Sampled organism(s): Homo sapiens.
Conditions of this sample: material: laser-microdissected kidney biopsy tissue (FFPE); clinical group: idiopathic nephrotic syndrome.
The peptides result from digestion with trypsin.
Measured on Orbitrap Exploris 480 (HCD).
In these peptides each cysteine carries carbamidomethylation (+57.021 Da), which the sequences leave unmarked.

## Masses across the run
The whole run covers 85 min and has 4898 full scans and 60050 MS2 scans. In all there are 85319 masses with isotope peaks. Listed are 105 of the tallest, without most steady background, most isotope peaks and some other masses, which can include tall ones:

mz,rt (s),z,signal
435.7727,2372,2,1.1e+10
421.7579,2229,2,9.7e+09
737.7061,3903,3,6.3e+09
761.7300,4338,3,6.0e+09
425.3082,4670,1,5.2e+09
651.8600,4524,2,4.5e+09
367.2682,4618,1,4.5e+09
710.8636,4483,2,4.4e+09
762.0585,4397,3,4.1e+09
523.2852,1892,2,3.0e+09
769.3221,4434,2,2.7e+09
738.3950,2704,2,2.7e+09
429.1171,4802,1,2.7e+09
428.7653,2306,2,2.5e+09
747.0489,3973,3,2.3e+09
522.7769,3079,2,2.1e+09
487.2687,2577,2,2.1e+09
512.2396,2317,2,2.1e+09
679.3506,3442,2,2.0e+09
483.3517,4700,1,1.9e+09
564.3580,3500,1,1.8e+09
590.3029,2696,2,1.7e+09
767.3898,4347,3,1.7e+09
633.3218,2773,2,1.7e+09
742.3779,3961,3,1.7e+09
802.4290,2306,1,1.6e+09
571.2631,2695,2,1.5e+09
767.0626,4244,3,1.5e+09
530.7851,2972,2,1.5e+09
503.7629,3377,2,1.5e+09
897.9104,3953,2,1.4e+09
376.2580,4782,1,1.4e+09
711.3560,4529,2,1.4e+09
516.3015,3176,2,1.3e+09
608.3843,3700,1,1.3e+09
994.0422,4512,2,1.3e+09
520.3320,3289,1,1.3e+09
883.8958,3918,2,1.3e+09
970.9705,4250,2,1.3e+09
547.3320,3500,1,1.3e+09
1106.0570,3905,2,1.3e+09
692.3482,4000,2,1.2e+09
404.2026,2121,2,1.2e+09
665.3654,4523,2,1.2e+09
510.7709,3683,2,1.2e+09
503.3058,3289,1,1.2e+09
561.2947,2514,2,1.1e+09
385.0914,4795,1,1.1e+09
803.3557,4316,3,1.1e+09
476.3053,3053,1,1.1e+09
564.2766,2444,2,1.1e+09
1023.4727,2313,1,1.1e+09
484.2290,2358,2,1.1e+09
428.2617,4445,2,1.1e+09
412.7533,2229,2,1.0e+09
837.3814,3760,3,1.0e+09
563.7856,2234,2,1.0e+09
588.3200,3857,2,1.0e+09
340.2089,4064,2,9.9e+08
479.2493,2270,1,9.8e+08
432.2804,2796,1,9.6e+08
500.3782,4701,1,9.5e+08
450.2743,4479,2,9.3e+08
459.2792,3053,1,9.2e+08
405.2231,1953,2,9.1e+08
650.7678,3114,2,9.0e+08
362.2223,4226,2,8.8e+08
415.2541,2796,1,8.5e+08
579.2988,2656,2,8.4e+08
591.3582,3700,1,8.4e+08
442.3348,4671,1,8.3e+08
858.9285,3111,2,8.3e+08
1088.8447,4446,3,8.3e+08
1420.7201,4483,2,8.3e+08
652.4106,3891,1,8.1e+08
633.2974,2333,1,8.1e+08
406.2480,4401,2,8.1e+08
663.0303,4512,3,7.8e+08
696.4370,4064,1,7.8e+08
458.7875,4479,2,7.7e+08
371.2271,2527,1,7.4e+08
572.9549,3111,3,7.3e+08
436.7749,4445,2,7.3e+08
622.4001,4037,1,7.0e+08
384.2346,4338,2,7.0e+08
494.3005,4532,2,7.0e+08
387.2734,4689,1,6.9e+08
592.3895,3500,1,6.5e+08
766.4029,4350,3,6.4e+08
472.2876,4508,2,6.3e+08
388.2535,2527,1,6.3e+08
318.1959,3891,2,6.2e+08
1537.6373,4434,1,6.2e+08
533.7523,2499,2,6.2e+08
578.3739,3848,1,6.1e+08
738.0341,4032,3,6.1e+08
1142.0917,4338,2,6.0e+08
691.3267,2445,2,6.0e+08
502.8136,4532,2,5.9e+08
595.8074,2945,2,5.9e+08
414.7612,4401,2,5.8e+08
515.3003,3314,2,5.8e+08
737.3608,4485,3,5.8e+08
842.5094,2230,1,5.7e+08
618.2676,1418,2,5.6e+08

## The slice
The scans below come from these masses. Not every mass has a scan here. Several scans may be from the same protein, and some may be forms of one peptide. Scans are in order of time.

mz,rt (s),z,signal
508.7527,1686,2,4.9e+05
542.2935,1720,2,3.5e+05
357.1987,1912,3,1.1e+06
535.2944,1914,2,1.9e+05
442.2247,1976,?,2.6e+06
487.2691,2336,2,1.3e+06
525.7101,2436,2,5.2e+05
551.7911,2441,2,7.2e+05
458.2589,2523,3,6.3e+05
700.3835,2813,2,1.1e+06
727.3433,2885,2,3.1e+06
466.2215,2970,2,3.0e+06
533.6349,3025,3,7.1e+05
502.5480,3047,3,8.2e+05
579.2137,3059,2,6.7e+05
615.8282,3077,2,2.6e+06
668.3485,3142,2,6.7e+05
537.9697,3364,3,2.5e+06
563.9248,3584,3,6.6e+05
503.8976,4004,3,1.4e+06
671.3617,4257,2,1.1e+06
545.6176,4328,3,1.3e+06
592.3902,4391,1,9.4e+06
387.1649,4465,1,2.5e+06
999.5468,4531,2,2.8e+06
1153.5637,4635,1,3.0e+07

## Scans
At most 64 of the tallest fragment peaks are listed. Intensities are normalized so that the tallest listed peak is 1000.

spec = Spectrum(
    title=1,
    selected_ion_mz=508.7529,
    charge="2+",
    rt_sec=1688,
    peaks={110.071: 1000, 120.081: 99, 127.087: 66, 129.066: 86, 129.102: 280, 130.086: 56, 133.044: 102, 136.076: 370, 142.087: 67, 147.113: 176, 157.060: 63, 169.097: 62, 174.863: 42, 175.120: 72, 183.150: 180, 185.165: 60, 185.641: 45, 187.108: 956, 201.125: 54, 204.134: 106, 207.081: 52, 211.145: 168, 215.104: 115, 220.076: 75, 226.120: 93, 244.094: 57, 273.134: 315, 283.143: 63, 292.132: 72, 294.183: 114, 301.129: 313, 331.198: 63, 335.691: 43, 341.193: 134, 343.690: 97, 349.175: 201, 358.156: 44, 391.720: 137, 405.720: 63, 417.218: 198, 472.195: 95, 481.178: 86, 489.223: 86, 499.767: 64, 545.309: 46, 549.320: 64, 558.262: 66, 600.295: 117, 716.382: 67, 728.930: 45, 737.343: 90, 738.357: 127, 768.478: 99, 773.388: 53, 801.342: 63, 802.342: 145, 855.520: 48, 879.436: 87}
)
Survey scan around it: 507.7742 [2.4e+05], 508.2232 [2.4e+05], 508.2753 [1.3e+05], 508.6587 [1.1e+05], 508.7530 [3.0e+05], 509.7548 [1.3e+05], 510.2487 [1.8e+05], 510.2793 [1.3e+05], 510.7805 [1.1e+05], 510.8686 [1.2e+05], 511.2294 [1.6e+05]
Fragment ions: 110.071 [H immonium]; 136.076 [Y immonium]; 207.081 [y2]; 273.134 [a2]; 292.132 [b5-NH3 2+]; 301.129 [b2]; 349.175 [b6 2+]; 358.156 [b3]; 405.720 [b7 2+]; 417.218 [y4]; 472.195 [b4]; 545.309 [y5]; 600.295 [b5]; 716.382 [y7]; 879.436 [y8]
Proposed peptide: HYGNKPIGM
Probability: 0.99

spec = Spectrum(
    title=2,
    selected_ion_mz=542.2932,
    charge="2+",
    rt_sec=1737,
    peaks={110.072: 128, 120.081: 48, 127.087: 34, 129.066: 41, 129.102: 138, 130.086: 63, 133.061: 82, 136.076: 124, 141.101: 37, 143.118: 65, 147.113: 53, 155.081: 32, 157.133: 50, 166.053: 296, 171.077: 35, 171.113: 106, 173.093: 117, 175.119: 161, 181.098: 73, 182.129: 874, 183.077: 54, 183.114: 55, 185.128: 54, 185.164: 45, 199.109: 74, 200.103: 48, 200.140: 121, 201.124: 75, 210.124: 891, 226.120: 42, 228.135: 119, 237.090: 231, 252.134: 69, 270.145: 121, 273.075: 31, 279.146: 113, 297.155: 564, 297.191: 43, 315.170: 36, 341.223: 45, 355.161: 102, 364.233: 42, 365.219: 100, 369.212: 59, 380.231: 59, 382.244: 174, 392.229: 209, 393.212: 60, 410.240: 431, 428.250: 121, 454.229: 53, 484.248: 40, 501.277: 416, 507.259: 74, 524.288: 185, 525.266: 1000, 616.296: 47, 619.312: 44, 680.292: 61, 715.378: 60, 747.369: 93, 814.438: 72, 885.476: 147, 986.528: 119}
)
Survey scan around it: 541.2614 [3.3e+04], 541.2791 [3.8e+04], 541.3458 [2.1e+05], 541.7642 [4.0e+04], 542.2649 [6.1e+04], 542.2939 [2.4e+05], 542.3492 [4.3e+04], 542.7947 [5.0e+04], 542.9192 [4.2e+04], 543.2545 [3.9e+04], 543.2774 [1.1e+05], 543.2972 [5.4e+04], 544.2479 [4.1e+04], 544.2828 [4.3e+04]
Fragment ions: 171.113 [a2]; 175.119 [y1]; 181.098 [b2-H2O]; 199.109 [b2]; 252.134 [b3-H2O]; 270.145 [b3]; 369.212 [b4]; 484.248 [y4-NH3]; 501.277 [y4]; 616.296 [y5]; 715.378 [y6]; 814.438 [y7]; 885.476 [y8]; 986.528 [y9]
Proposed peptide: PTAVVDPQTR
Probability: 0.99

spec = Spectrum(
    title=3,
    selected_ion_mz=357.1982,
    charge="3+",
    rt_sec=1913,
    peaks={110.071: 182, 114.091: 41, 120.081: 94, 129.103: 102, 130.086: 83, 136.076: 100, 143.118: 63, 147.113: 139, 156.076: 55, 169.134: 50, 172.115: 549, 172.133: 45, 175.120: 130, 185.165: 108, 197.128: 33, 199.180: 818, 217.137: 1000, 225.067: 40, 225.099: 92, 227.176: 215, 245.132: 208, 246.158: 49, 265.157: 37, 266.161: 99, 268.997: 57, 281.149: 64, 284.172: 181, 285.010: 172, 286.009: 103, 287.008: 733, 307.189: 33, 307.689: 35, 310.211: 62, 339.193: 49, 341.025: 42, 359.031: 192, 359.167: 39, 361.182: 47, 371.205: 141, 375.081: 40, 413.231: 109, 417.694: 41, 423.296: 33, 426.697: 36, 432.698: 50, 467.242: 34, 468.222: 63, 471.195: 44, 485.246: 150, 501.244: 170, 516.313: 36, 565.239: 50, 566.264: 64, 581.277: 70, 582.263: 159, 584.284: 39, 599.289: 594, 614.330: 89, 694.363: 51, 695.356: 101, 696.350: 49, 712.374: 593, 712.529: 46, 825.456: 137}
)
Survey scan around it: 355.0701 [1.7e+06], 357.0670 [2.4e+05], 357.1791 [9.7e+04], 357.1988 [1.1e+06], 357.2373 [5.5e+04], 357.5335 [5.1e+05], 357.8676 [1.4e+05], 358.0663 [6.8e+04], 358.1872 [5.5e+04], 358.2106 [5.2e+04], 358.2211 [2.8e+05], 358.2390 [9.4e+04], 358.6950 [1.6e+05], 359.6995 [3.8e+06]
Fragment ions: 110.071 [H immonium]; 129.103 [y1-H2O]; 130.086 [y1-NH3]; 147.113 [y1]; 199.180 [int(IL-CO)]; 217.137 [a2]; 225.099 [int(SH)]; 227.176 [int(IL)]; 245.132 [b2]; 266.161 [y2-H2O]; 284.172 [y2]; 371.205 [y3]; 413.231 [y7 2+]; 468.222 [y4-NH3]; 485.246 [y4]; 581.277 [y5-H2O]; 582.263 [y5-NH3]; 599.289 [y5]; 694.363 [y6-H2O]; 712.374 [y6]; 825.456 [y7]
Proposed peptide: MILLNNSHK
Probability: 0.99

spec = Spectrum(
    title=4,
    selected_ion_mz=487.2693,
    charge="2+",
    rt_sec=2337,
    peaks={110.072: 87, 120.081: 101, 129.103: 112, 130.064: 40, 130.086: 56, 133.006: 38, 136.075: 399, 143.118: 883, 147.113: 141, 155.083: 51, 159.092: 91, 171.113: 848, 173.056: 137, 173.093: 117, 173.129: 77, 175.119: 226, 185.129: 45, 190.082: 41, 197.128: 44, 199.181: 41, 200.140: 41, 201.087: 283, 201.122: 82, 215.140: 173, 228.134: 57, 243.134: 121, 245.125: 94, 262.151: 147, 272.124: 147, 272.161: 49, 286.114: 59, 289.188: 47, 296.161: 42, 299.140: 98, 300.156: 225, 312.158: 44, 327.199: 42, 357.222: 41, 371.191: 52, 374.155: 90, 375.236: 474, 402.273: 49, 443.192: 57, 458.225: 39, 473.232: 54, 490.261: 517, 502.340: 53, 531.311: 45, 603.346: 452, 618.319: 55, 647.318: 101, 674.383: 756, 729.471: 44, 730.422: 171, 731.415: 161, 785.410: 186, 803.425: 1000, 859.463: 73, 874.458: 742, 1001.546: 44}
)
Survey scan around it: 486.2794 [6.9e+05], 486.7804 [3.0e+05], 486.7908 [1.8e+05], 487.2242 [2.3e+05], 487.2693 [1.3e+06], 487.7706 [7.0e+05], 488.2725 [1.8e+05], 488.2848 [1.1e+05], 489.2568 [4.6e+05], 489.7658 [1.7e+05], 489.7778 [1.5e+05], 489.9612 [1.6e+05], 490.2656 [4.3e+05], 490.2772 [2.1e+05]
Fragment ions: 143.118 [a2]; 171.113 [b2]; 173.093 [int(AE-CO)]; 173.129 [int(IS-CO)]; 175.119 [y1]; 185.129 [int(AL)]; 201.087 [int(AE)]; 201.122 [int(IS)]; 245.125 [y2-NH3]; 262.151 [y2]; 272.124 [int(AEA)]; 272.161 [a3]; 300.156 [b3]; 357.222 [y3-H2O]; 371.191 [b4]; 375.236 [y3]; 473.232 [y4-NH3]; 490.261 [y4]; 603.346 [y5]; 674.383 [y6]; 785.410 [y7-H2O]; 803.425 [y7]; 874.458 [y8]
Proposed peptide: VAEALDISR
Probability: 0.99

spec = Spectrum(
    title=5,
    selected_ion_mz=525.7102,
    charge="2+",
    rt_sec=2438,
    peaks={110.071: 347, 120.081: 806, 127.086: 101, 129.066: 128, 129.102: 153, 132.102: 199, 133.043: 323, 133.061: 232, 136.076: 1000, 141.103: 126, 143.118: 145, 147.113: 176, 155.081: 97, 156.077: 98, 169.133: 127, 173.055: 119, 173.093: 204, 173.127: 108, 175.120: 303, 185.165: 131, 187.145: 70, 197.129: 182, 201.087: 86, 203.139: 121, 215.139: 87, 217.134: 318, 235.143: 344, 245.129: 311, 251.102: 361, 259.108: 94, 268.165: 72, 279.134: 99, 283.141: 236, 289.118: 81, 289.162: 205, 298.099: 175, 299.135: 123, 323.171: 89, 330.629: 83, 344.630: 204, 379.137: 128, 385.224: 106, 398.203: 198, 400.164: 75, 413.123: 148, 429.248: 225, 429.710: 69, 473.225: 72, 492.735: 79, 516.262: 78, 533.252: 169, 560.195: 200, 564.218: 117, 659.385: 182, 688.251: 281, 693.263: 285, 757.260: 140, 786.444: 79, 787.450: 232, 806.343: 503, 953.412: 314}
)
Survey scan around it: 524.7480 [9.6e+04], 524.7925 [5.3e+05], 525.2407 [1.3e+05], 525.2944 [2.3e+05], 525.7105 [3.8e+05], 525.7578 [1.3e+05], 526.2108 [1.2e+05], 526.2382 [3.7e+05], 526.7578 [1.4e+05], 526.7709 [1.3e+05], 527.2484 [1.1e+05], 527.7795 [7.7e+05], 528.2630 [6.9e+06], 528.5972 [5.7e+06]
Fragment ions: 110.071 [H immonium]; 120.081 [F immonium]; 132.102 [y1]; 133.043 [a1]; 203.139 [y2]; 298.099 [b2]; 344.630 [b5 2+]; 400.164 [int(HDF)]; 413.123 [b3]; 560.195 [b4]; 688.251 [b5]
Proposed peptide: CHDFQCAL
Probability: 0.80

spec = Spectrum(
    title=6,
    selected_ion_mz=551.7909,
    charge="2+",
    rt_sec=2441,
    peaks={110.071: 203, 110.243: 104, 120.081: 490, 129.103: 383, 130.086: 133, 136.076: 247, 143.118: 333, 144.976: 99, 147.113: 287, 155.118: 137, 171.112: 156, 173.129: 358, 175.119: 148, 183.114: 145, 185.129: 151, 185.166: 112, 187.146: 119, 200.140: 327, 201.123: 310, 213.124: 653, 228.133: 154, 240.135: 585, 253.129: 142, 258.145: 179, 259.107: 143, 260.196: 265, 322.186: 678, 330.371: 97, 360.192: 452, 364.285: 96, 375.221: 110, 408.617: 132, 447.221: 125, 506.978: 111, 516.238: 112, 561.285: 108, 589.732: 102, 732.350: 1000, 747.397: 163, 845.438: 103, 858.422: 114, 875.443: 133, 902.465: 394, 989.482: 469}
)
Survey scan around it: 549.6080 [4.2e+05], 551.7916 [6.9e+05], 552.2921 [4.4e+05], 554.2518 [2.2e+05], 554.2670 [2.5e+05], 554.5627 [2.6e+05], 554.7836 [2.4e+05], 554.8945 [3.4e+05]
Fragment ions: 129.103 [y1-H2O]; 130.086 [y1-NH3]; 143.118 [int(GI-CO)]; 147.113 [y1]; 171.112 [int(GI)]; 173.129 [a2]; 183.114 [b2-H2O]; 201.123 [b2]; 228.133 [int(GIG)]; 240.135 [b3-H2O]; 258.145 [b3]; 260.196 [y2]; 375.221 [y3]; 561.285 [y5]; 732.350 [y7]; 845.438 [y8]; 902.465 [y9]; 989.482 [y10]
Proposed peptide: LSGIGNADDLK
Probability: 0.99

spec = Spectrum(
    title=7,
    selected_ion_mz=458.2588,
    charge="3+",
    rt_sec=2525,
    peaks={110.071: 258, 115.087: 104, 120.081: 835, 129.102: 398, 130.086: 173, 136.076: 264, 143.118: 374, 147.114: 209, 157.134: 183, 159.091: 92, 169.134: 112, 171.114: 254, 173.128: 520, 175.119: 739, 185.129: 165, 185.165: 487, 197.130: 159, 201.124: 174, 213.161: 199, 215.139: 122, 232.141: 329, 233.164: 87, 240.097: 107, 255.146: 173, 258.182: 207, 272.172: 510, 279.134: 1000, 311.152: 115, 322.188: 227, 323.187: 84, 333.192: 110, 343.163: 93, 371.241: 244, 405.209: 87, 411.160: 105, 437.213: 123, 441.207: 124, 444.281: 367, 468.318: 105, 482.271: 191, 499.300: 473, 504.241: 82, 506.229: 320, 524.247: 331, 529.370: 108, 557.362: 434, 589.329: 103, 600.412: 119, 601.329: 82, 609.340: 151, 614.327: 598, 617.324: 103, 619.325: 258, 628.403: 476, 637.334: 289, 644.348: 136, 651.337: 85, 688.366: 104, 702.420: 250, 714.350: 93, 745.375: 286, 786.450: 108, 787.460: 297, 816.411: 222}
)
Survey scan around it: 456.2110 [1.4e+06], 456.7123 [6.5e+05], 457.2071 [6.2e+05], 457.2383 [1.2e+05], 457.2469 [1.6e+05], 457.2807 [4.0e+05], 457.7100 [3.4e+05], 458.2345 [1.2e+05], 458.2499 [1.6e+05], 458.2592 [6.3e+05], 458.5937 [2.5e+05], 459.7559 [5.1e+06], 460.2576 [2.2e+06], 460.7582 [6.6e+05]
Fragment ions: 175.119 [y1]; 255.146 [y2-NH3]; 272.172 [y2]; 343.163 [int(DQV)]; 371.241 [y3]; 444.281 [b4]; 482.271 [y4-NH3]; 499.300 [y4]; 529.370 [a5]; 557.362 [b5]; 600.412 [a6]; 614.327 [y5]; 628.403 [b6]; 816.411 [y7]
Proposed peptide: K(+14.02)TTVLAMDQVPR
Probability: 0.85

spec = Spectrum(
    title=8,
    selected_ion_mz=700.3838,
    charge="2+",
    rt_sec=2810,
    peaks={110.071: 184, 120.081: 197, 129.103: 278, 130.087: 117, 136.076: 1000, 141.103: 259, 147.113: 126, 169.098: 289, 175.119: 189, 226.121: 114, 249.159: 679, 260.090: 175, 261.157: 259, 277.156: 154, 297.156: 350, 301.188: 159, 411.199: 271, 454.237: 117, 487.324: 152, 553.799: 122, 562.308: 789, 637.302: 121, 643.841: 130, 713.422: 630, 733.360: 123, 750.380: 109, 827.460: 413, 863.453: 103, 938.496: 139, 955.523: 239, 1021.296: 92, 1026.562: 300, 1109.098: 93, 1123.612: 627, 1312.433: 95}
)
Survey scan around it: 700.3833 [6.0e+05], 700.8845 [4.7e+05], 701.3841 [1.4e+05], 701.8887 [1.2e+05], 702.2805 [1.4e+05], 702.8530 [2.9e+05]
Fragment ions: 129.103 [y1-H2O]; 130.087 [y1-NH3]; 136.076 [Y immonium]; 141.103 [int(PA-CO)]; 147.113 [y1]; 169.098 [int(PA)]; 249.159 [a2]; 261.157 [y2]; 277.156 [b2]; 297.156 [int(PAQ)]; 411.199 [int(PAQN)]; 487.324 [y4]; 553.799 [y10-NH3 2+]; 562.308 [y10 2+]; 643.841 [y11 2+]; 713.422 [y6]; 827.460 [y7]; 938.496 [y8-NH3]; 955.523 [y8]; 1026.562 [y9]; 1123.612 [y10]
Proposed peptide: IYPAQNPELLNK
Probability: 0.99

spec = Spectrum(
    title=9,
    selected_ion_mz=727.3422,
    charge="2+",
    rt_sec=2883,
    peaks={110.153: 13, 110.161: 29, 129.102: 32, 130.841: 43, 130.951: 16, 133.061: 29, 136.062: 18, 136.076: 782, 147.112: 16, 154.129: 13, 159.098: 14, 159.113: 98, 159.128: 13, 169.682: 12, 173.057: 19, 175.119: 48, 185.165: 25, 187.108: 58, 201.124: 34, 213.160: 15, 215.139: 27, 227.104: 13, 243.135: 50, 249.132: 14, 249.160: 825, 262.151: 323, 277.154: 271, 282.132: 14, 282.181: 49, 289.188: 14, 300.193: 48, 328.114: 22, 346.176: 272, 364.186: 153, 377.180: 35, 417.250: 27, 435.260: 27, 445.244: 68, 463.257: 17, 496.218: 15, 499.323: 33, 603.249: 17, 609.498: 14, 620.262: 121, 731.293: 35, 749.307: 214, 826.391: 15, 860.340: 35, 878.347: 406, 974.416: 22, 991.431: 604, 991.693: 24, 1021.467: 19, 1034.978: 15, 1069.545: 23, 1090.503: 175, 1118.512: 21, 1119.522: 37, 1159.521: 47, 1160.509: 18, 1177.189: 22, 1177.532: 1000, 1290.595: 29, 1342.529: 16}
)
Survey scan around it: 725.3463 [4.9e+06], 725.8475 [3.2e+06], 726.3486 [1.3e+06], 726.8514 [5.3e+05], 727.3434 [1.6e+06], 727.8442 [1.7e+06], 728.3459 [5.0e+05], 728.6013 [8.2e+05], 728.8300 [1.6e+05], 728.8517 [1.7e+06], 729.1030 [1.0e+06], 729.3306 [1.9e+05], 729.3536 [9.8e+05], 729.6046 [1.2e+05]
Fragment ions: 136.076 [Y immonium]; 159.113 [int(SV-CO)]; 175.119 [y1]; 185.165 [int(VL-CO)]; 187.108 [int(SV)]; 201.124 [int(IS)]; 213.160 [int(VL)]; 215.139 [int(LE-CO)]; 243.135 [int(LE)]; 249.160 [a2]; 262.151 [y2]; 277.154 [b2]; 282.181 [int(ISV-H2O)]; 300.193 [int(ISV)]; 346.176 [b3-H2O]; 364.186 [b3]; 377.180 [y3]; 435.260 [a4]; 445.244 [b4-H2O]; 463.257 [b4]; 496.218 [y8 2+]; 620.262 [y5]; 731.293 [y6-H2O]; 749.307 [y6]; 860.340 [y7-H2O]; 878.347 [y7]; 991.431 [y8]; 1090.503 [y9]; 1159.521 [y10-H2O]; 1160.509 [y10-NH3]; 1177.532 [y10]
Proposed peptide: YISVLEENEDSR
Probability: 0.99

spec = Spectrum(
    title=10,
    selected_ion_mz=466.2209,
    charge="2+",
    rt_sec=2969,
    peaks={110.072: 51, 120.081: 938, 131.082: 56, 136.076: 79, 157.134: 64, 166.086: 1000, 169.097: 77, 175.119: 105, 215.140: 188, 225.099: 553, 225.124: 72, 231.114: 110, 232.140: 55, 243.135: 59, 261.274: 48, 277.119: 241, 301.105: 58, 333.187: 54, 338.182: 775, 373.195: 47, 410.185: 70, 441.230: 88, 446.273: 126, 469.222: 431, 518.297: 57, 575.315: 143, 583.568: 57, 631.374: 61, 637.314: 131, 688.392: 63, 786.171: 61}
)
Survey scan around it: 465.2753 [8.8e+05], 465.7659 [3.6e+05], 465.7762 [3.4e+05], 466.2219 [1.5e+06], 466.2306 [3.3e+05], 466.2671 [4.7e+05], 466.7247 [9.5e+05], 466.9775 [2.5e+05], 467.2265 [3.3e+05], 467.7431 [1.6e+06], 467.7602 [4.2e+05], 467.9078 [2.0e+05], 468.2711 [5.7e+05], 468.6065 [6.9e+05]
Fragment ions: 110.072 [H immonium]; 120.081 [F immonium]; 166.086 [y1]; 169.097 [int(PA)]; 225.099 [b2]; 277.119 [y2-H2O]; 338.182 [b3]; 441.230 [a4]; 469.222 [b4]; 637.314 [b6]
Proposed peptide: SHIMPAEF
Probability: 0.98

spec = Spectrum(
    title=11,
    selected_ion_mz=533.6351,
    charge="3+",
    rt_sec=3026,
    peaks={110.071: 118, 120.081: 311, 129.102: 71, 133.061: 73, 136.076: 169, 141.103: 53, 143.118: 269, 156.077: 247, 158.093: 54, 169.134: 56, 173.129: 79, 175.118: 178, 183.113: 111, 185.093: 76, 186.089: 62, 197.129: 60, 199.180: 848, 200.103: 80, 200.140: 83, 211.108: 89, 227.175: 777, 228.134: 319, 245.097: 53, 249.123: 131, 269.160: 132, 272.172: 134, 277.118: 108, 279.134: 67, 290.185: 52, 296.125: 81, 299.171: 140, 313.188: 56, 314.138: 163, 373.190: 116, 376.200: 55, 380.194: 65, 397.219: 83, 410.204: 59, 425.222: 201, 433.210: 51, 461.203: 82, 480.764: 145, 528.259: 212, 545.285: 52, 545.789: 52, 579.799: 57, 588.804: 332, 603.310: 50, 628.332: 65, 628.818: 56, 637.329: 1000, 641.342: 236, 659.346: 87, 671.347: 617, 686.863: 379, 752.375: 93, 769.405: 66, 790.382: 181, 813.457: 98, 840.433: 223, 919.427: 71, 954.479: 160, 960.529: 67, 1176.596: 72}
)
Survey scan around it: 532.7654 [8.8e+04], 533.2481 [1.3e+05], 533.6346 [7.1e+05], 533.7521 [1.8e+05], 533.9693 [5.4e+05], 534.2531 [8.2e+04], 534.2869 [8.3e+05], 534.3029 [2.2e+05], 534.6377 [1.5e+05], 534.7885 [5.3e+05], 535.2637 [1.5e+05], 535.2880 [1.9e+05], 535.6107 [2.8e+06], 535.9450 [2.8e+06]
Fragment ions: 120.081 [F immonium]; 158.093 [y1-NH3]; 169.134 [int(VP-CO)]; 175.118 [y1]; 185.093 [int(PS)]; 197.129 [int(VP)]; 199.180 [a2]; 227.175 [b2]; 249.123 [int(EF-CO)]; 277.118 [int(EF)]; 279.134 [y5-NH3 2+]; 290.185 [int(FK(+14.02))]; 425.222 [y11 3+]; 461.203 [int(PSEF)]; 480.764 [y8 2+]; 545.285 [y9 2+]; 545.789 [y9 2+ M+1]; 579.799 [y10-H2O 2+]; 588.804 [y10 2+]; 603.310 [int(PSEFK(+14.02))]; 628.818 [y11-NH3 2+]; 637.329 [y11 2+]; 671.347 [y6]; 686.863 [y12 2+]; 813.457 [y7]; 960.529 [y8]; 1176.596 [y10]
Proposed peptide: LIVPSEFK(+14.02)PTSPNR
Probability: 0.90

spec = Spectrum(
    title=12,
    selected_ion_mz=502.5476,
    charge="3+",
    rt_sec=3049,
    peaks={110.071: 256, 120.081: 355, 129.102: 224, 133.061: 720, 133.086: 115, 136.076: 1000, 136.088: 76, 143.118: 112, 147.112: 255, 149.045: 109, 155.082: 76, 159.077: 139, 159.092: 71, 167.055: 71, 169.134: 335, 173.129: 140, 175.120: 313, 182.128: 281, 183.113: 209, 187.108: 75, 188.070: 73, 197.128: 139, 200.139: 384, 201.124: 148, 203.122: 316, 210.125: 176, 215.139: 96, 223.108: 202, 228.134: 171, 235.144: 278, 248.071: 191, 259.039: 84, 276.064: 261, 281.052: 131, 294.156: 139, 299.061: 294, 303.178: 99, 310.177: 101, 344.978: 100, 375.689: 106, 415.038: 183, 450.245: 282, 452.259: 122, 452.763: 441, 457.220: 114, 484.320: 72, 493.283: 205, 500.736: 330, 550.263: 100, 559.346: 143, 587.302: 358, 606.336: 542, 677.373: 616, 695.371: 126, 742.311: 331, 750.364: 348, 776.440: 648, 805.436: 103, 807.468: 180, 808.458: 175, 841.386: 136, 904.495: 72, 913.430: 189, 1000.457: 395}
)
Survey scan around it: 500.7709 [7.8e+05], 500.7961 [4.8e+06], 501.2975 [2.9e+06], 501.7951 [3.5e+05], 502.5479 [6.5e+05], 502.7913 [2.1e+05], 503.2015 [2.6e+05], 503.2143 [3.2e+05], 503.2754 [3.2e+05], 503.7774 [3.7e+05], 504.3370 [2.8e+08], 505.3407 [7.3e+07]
Fragment ions: 110.071 [H immonium]; 120.081 [F immonium]; 136.076 [Y immonium]; 175.120 [y1]; 248.071 [a2]; 276.064 [b2]; 294.156 [y4 2+]; 303.178 [y2]; 375.689 [y5 2+]; 450.245 [y3]; 457.220 [y6 2+]; 500.736 [y7 2+]; 550.263 [y8 2+]; 587.302 [y4]; 750.364 [y5]; 913.430 [y6]; 1000.457 [y7]
Proposed peptide: DCMVSYYHFQR
Probability: 0.99

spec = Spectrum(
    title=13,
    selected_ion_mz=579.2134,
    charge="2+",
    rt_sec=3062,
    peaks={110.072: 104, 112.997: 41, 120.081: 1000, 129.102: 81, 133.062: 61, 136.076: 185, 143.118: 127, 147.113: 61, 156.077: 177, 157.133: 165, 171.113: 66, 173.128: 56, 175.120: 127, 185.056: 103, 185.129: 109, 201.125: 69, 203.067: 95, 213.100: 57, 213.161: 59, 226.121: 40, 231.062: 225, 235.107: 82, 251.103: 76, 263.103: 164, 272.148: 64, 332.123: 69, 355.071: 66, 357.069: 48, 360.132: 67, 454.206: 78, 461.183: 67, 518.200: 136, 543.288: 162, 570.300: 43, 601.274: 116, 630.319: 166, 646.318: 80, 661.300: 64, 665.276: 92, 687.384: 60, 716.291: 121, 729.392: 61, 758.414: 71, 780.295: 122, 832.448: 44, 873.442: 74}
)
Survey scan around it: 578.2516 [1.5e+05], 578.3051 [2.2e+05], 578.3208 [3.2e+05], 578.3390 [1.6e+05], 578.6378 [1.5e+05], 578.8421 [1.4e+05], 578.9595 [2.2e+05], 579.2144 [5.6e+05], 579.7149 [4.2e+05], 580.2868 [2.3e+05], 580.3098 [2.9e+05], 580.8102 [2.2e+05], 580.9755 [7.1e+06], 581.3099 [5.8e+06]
Fragment ions: 110.072 [H immonium]; 120.081 [F immonium]; 156.077 [y1]; 203.067 [a2]; 213.100 [y2]; 231.062 [b2]; 235.107 [int(DF-CO)]; 263.103 [int(DF)]; 360.132 [y3]; 454.206 [y5-CH4SO]; 461.183 [y4]; 518.200 [y5]; 601.274 [y6-CH4SO]; 665.276 [y6]; 780.295 [y7]
Proposed peptide: DDFDFGTM(+15.99)GH
Probability: 0.99

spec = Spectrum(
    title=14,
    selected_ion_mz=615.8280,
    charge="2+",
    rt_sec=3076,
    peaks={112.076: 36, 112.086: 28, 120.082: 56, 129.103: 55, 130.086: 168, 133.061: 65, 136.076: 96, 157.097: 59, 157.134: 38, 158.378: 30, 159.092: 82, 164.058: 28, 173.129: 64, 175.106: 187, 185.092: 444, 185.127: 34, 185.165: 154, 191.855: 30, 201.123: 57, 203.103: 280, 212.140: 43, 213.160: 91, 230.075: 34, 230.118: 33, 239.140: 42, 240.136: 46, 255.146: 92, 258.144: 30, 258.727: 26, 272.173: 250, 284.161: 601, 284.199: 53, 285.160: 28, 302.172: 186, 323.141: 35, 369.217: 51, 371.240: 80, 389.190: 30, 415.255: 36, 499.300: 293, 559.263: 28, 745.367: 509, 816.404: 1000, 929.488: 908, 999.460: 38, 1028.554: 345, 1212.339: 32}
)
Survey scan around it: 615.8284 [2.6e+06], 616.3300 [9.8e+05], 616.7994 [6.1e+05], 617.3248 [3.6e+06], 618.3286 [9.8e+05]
Against scan 7, this peptide measures about 142.11 Da lighter. Shared peaks include scan 7's y2, y3, y4 and y7. Shifted by that mass: that scan's b4 to 302.172 (b3 here), b5 to 415.255 (b4 here).
Fragment ions: 112.086 [R-NH3 immonium]; 157.134 [int(LA-CO)]; 173.129 [int(TV-CO)]; 175.106 [a2]; 185.092 [b2-H2O]; 185.127 [int(LA)]; 185.165 [int(VL-CO)]; 201.123 [int(TV)]; 203.103 [b2]; 213.160 [int(VL)]; 255.146 [y2-NH3]; 272.173 [y2]; 284.161 [b3-H2O]; 284.199 [int(VLA)]; 302.172 [b3]; 371.240 [y3]; 415.255 [b4]; 499.300 [y4]; 745.367 [y6]; 816.404 [y7]; 929.488 [y8]; 1028.554 [y9]
Proposed peptide: TTVLAMDQVPR
Probability: 0.99

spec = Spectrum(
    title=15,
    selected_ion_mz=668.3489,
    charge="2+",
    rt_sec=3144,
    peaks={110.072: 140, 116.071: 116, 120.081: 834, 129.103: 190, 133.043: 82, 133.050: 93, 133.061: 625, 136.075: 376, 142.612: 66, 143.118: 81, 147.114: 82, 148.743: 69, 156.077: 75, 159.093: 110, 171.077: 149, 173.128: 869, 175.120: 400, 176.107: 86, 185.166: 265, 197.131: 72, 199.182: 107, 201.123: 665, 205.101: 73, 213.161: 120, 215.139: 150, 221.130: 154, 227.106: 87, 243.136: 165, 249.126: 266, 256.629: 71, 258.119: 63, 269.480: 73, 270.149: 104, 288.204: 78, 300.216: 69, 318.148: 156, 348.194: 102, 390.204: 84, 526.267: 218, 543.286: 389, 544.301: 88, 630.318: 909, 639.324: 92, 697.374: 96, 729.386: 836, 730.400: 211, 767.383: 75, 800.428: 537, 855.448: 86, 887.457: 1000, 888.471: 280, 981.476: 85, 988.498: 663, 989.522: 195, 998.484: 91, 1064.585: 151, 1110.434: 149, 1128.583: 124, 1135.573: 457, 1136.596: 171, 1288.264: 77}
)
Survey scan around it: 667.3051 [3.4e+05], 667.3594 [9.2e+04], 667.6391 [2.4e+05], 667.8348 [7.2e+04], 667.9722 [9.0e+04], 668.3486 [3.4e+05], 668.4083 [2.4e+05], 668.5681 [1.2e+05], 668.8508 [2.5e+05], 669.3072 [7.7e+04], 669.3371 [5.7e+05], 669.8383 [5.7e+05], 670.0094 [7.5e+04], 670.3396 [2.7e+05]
Fragment ions: 120.081 [F immonium]; 173.128 [a2]; 175.120 [y1]; 201.123 [b2]; 348.194 [b3]; 526.267 [y5-NH3]; 543.286 [y5]; 630.318 [y6]; 729.386 [y7]; 800.428 [y8]; 887.457 [y9]; 988.498 [y10]; 1135.573 [y11]
Proposed peptide: SIFTSAVSPAAER
Probability: 0.99

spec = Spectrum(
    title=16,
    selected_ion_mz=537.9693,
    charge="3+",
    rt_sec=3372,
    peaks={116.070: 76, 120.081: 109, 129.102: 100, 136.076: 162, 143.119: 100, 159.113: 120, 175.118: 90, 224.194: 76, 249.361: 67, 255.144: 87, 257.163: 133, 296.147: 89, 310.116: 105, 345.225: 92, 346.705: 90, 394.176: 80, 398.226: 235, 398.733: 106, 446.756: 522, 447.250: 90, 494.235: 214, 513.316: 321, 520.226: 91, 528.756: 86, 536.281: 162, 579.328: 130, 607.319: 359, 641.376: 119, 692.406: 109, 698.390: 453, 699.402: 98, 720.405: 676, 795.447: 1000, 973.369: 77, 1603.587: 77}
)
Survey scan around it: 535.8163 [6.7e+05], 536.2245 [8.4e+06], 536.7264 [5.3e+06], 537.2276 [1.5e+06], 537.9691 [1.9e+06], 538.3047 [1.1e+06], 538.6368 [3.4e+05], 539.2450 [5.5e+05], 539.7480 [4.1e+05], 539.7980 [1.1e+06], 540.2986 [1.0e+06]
Fragment ions: 175.118 [y1]; 257.163 [y5 2+]; 310.116 [int(GHD)]; 345.225 [y3]; 398.226 [y9 2+]; 446.756 [y10 2+]; 494.235 [b5]; 513.316 [y5]; 579.328 [a6]; 607.319 [b6]; 641.376 [y7]; 692.406 [a7]; 698.390 [y8]; 720.405 [b7]; 795.447 [y9]
Proposed peptide: ALGHDLLPPGGAPAGLR
Probability: 0.99

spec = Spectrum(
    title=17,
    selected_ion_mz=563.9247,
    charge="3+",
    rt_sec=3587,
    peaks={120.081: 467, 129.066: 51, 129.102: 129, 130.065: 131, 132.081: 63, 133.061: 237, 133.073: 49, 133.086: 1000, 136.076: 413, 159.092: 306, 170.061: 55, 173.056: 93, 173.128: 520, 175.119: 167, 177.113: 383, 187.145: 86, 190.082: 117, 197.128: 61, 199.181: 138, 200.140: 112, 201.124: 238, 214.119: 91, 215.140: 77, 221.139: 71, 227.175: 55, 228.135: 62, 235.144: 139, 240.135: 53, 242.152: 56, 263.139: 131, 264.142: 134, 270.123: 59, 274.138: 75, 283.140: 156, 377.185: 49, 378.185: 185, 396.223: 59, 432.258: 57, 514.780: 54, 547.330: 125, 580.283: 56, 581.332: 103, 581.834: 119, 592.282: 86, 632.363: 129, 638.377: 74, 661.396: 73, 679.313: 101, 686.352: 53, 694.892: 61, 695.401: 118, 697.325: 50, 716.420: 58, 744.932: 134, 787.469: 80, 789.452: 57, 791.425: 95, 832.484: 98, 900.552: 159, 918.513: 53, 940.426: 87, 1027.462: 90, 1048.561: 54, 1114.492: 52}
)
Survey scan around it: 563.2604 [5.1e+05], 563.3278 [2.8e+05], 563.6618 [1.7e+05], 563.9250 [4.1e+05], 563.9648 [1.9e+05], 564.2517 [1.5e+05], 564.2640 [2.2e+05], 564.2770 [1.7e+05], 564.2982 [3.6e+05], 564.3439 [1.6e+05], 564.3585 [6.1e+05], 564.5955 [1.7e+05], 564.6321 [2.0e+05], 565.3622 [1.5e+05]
Fragment ions: 120.081 [F immonium]; 175.119 [y1]; 240.135 [b3-H2O]; 592.282 [y6]; 679.313 [y7]; 940.426 [y10]; 1027.462 [y11]; 1114.492 [y12]
Proposed peptide: GSLGGGFSSGGFSGGS(-18.01)FSR
Probability: 0.15
Runners-up: GSLGGGFSSGGFSGGSFS(-18.01)R, probability 0.15

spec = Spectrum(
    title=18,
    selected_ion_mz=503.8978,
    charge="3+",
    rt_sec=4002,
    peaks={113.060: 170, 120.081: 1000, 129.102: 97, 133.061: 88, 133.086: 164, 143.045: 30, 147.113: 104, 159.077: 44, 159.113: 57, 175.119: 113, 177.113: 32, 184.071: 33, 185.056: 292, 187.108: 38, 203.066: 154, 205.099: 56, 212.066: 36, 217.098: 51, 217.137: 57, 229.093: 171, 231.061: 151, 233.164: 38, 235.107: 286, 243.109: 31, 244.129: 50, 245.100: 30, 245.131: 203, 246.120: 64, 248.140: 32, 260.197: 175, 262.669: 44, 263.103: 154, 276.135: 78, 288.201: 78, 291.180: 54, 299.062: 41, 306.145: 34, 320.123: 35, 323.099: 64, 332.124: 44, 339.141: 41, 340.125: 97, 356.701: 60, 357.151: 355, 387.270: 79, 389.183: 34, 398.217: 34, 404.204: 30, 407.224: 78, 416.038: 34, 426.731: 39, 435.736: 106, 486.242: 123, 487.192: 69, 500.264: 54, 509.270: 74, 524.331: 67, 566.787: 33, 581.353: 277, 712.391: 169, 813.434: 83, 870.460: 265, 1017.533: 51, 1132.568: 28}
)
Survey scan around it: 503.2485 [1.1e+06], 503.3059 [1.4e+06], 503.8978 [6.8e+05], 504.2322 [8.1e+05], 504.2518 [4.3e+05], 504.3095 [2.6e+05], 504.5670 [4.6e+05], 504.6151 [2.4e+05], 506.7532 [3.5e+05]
Compared with scan 13, the neutral mass is about 352.26 Da heavier. Recurring here: that scan's b2. Shifted by that mass: that scan's y3 to 712.391 (y6 here), y4 to 813.434 (y7 here), y5 to 870.460 (y8 here), y6 to 1017.533 (y9 here), y7 to 1132.568 (y10 here).
Fragment ions: 120.081 [F immonium]; 159.077 [int(GT)]; 175.119 [y1]; 203.066 [a2]; 205.099 [int(FG)]; 231.061 [b2]; 235.107 [int(DF-CO)]; 262.669 [y4 2+]; 263.103 [int(DF)]; 288.201 [y2]; 291.180 [y5 2+]; 306.145 [int(FGT)]; 320.123 [int(DFG)]; 356.701 [y6 2+]; 387.270 [y3]; 398.217 [y7-H2O 2+]; 407.224 [y7 2+]; 426.731 [y8-H2O 2+]; 435.736 [y8 2+]; 500.264 [y9-H2O 2+]; 509.270 [y9 2+]; 524.331 [y4]; 566.787 [y10 2+]; 581.353 [y5]; 712.391 [y6]; 813.434 [y7]; 870.460 [y8]; 1017.533 [y9]; 1132.568 [y10]
Proposed peptide: DDFDFGTMGHVIR
Probability: 0.99

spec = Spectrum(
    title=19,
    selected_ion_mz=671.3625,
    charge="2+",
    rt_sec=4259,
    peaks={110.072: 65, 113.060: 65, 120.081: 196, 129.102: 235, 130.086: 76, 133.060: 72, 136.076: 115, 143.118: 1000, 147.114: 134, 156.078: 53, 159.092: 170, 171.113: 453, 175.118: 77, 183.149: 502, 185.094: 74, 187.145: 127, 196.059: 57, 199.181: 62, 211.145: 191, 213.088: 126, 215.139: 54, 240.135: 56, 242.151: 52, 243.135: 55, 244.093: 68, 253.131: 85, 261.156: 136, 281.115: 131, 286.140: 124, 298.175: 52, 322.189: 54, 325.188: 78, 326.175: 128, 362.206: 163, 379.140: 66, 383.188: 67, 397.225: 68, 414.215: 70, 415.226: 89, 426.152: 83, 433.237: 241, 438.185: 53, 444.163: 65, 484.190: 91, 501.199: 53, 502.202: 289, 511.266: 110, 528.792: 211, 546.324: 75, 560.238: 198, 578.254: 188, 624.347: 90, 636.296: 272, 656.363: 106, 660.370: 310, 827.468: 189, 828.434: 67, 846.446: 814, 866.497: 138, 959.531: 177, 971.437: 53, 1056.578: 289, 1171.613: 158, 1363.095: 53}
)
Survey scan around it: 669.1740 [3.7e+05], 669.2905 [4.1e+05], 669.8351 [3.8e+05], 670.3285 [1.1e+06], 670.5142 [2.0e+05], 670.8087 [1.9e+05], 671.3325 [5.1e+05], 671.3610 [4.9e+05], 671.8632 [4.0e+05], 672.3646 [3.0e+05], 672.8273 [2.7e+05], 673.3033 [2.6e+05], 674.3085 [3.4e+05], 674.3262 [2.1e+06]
Fragment ions: 129.102 [y1-H2O]; 130.086 [y1-NH3]; 143.118 [a2]; 147.114 [y1]; 159.092 [W immonium]; 171.113 [b2]; 183.149 [int(PI-CO)]; 185.094 [int(DP-CO)]; 211.145 [int(PI)]; 213.088 [int(DP)]; 261.156 [y2]; 286.140 [b3]; 362.206 [y3]; 383.188 [b4]; 397.225 [int(PIW)]; 414.215 [int(IWN)]; 415.226 [y4-H2O]; 433.237 [y4]; 511.266 [int(PIWN)]; 528.792 [y9 2+]; 546.324 [y5]; 624.347 [int(PIWNI)]; 660.370 [y6]; 828.434 [y7-H2O]; 846.446 [y7]; 959.531 [y8]; 1056.578 [y9]; 1171.613 [y10]
Proposed peptide: GIDPIWNIATNK
Probability: 0.99

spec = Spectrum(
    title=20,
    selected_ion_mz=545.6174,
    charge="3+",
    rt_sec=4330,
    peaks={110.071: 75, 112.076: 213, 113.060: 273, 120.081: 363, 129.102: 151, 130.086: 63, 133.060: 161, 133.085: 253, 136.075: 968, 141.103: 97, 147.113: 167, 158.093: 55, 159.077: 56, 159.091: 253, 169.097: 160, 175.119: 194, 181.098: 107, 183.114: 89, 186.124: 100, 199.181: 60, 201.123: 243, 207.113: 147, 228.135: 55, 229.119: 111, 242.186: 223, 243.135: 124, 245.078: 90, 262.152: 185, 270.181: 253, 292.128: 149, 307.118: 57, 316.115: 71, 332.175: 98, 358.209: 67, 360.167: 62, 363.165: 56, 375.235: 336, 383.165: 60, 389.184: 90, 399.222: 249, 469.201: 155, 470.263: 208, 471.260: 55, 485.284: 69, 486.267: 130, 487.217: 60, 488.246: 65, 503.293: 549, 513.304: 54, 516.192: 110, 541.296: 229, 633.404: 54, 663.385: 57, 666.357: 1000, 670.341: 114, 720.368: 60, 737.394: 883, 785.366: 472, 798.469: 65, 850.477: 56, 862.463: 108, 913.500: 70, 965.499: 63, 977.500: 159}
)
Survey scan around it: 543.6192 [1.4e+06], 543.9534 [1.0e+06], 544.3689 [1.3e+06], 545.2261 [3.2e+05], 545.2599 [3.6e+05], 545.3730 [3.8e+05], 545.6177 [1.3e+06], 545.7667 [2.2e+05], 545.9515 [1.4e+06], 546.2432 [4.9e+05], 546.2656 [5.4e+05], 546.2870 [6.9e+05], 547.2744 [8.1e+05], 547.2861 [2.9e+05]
Fragment ions: 129.102 [a1]; 136.075 [Y immonium]; 158.093 [y1-NH3]; 175.119 [y1]; 183.114 [int(LS-H2O)]; 201.123 [int(LS)]; 229.119 [int(DI)]; 242.186 [a2]; 243.135 [int(LE)]; 245.078 [int(ED)]; 262.152 [y2]; 270.181 [b2]; 292.128 [int(YQ)]; 316.115 [int(AED)]; 358.209 [y3-NH3]; 363.165 [int(AYQ)]; 375.235 [y3]; 399.222 [b3]; 470.263 [b4]; 485.284 [y4-H2O]; 486.267 [y4-NH3]; 503.293 [y4]; 513.304 [a5]; 541.296 [b5]; 666.357 [y5]; 670.341 [b6]; 720.368 [y6-NH3]; 737.394 [y6]; 785.366 [b7]; 850.477 [y7]; 965.499 [y8]
Proposed peptide: K(+27.99)LEAAEDIAYQLSR
Probability: 0.55
Runners-up: (+27.99)-KLEAAEDIAYQLSR, probability 0.20

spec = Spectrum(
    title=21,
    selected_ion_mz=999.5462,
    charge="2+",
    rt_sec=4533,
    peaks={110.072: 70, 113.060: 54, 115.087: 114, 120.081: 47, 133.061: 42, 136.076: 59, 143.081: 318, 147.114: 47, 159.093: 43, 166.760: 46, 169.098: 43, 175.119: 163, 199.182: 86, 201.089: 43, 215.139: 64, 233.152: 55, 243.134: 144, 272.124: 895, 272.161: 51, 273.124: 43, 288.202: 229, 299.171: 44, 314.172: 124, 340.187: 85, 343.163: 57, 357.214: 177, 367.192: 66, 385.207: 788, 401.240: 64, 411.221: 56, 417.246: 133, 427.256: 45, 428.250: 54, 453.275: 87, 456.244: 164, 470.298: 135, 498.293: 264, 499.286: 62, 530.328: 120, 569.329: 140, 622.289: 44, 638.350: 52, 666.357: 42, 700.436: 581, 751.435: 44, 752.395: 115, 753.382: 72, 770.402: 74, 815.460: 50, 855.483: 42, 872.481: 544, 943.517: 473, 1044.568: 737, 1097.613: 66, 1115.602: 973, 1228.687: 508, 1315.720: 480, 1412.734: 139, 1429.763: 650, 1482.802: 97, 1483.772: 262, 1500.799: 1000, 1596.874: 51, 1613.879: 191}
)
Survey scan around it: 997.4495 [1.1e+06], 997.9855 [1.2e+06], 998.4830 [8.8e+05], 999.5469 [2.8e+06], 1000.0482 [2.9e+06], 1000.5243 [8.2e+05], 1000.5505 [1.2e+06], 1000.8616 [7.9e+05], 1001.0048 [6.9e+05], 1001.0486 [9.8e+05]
Fragment ions: 115.087 [a2]; 143.081 [b2]; 175.119 [y1]; 201.089 [int(AE)]; 215.139 [int(EL-CO)]; 243.134 [int(EL)]; 272.124 [b3]; 272.161 [int(SLA)]; 288.202 [y2]; 299.171 [int(IAN)]; 314.172 [int(AEL)]; 343.163 [int(GDGL)]; 357.214 [a4]; 385.207 [b4]; 417.246 [y3]; 427.256 [int(AELI)]; 470.298 [a5]; 498.293 [b5]; 530.328 [y4]; 569.329 [b6]; 700.436 [y6]; 752.395 [b8-H2O]; 753.382 [b8-NH3]; 770.402 [b8]; 815.460 [y7]; 872.481 [y8]; 943.517 [y9]; 1044.568 [y10]; 1115.602 [y11]; 1228.687 [y12]; 1315.720 [y13]; 1412.734 [y14-NH3]; 1429.763 [y14]; 1483.772 [y15-NH3]; 1500.799 [y15]; 1613.879 [y16]
Proposed peptide: AAELIANSLATAGDGLIELR
Probability: 0.99

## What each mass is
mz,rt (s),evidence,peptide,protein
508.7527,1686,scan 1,HYGNKPIGM,C11orf54
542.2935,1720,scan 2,PTAVVDPQTR,CHDH
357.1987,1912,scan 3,MILLNNSHK,GLYATL1
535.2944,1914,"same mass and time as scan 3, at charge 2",MILLNNSHK,GLYATL1
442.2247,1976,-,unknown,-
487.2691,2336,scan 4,VAEALDISR,SUCLG2
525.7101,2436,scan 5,CHDFQCAL (uncertain),"C11orf54, if the peptide is right"
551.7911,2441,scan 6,LSGIGNADDLK,CHDH
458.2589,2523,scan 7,K(+14.02)TTVLAMDQVPR,NNT
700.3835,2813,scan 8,IYPAQNPELLNK,NNT
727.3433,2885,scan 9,YISVLEENEDSR,GLYATL1
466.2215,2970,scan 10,SHIMPAEF,C11orf54
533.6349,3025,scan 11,LIVPSEFK(+14.02)PTSPNR,SLC4A4
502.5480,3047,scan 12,DCMVSYYHFQR,SULT1C2
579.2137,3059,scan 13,DDFDFGTM(+15.99)GH,NNT
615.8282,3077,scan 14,TTVLAMDQVPR,NNT
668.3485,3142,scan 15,SIFTSAVSPAAER,a variant or close relative of SLC4A4
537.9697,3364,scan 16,ALGHDLLPPGGAPAGLR,DPYS
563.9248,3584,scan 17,GSLGGGFSSGGFSGGS(-18.01)FSR (only a guess),"KRT10 (or a close relative), a contaminant, if the peptide is right"
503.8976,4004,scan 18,DDFDFGTMGHVIR,NNT
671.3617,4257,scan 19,GIDPIWNIATNK,ATP6V0A1
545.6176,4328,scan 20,K(+27.99)LEAAEDIAYQLSR (uncertain),"PHB1, if the peptide is right"
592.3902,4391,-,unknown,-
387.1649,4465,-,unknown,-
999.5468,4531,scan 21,AAELIANSLATAGDGLIELR,PHB1
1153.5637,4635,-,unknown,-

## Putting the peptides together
- Scans 1 and 10: 2 peptides of Ester hydrolase C11orf54 (C11orf54, Q9H0W9). These scans cover residues 195-203 and 216-223 of its 315 residues. Scan 5 may belong here too.
- Scans 2 and 6: 2 peptides of Choline dehydrogenase, mitochondrial (CHDH, Q8NE62). These scans cover residues 307-317 and 524-533 of its 594 residues.
- Scans 3 and 9: 2 peptides of Glycine N-acyltransferase-like protein 1 (GLYATL1, Q969I3). These scans cover residues 1-9 and 263-274 of its 302 residues.
- Scans 7, 8, 13, 14 and 18: 5 peptides of NAD(P) transhydrogenase, mitochondrial (NNT, Q13423). These scans cover residues 155-166, 171-182 and 412-424 of its 1086 residues.
- Scans 11 and 15: 2 peptides of Electrogenic sodium bicarbonate cotransporter 1 (SLC4A4, Q9Y6R1) or of its close relatives.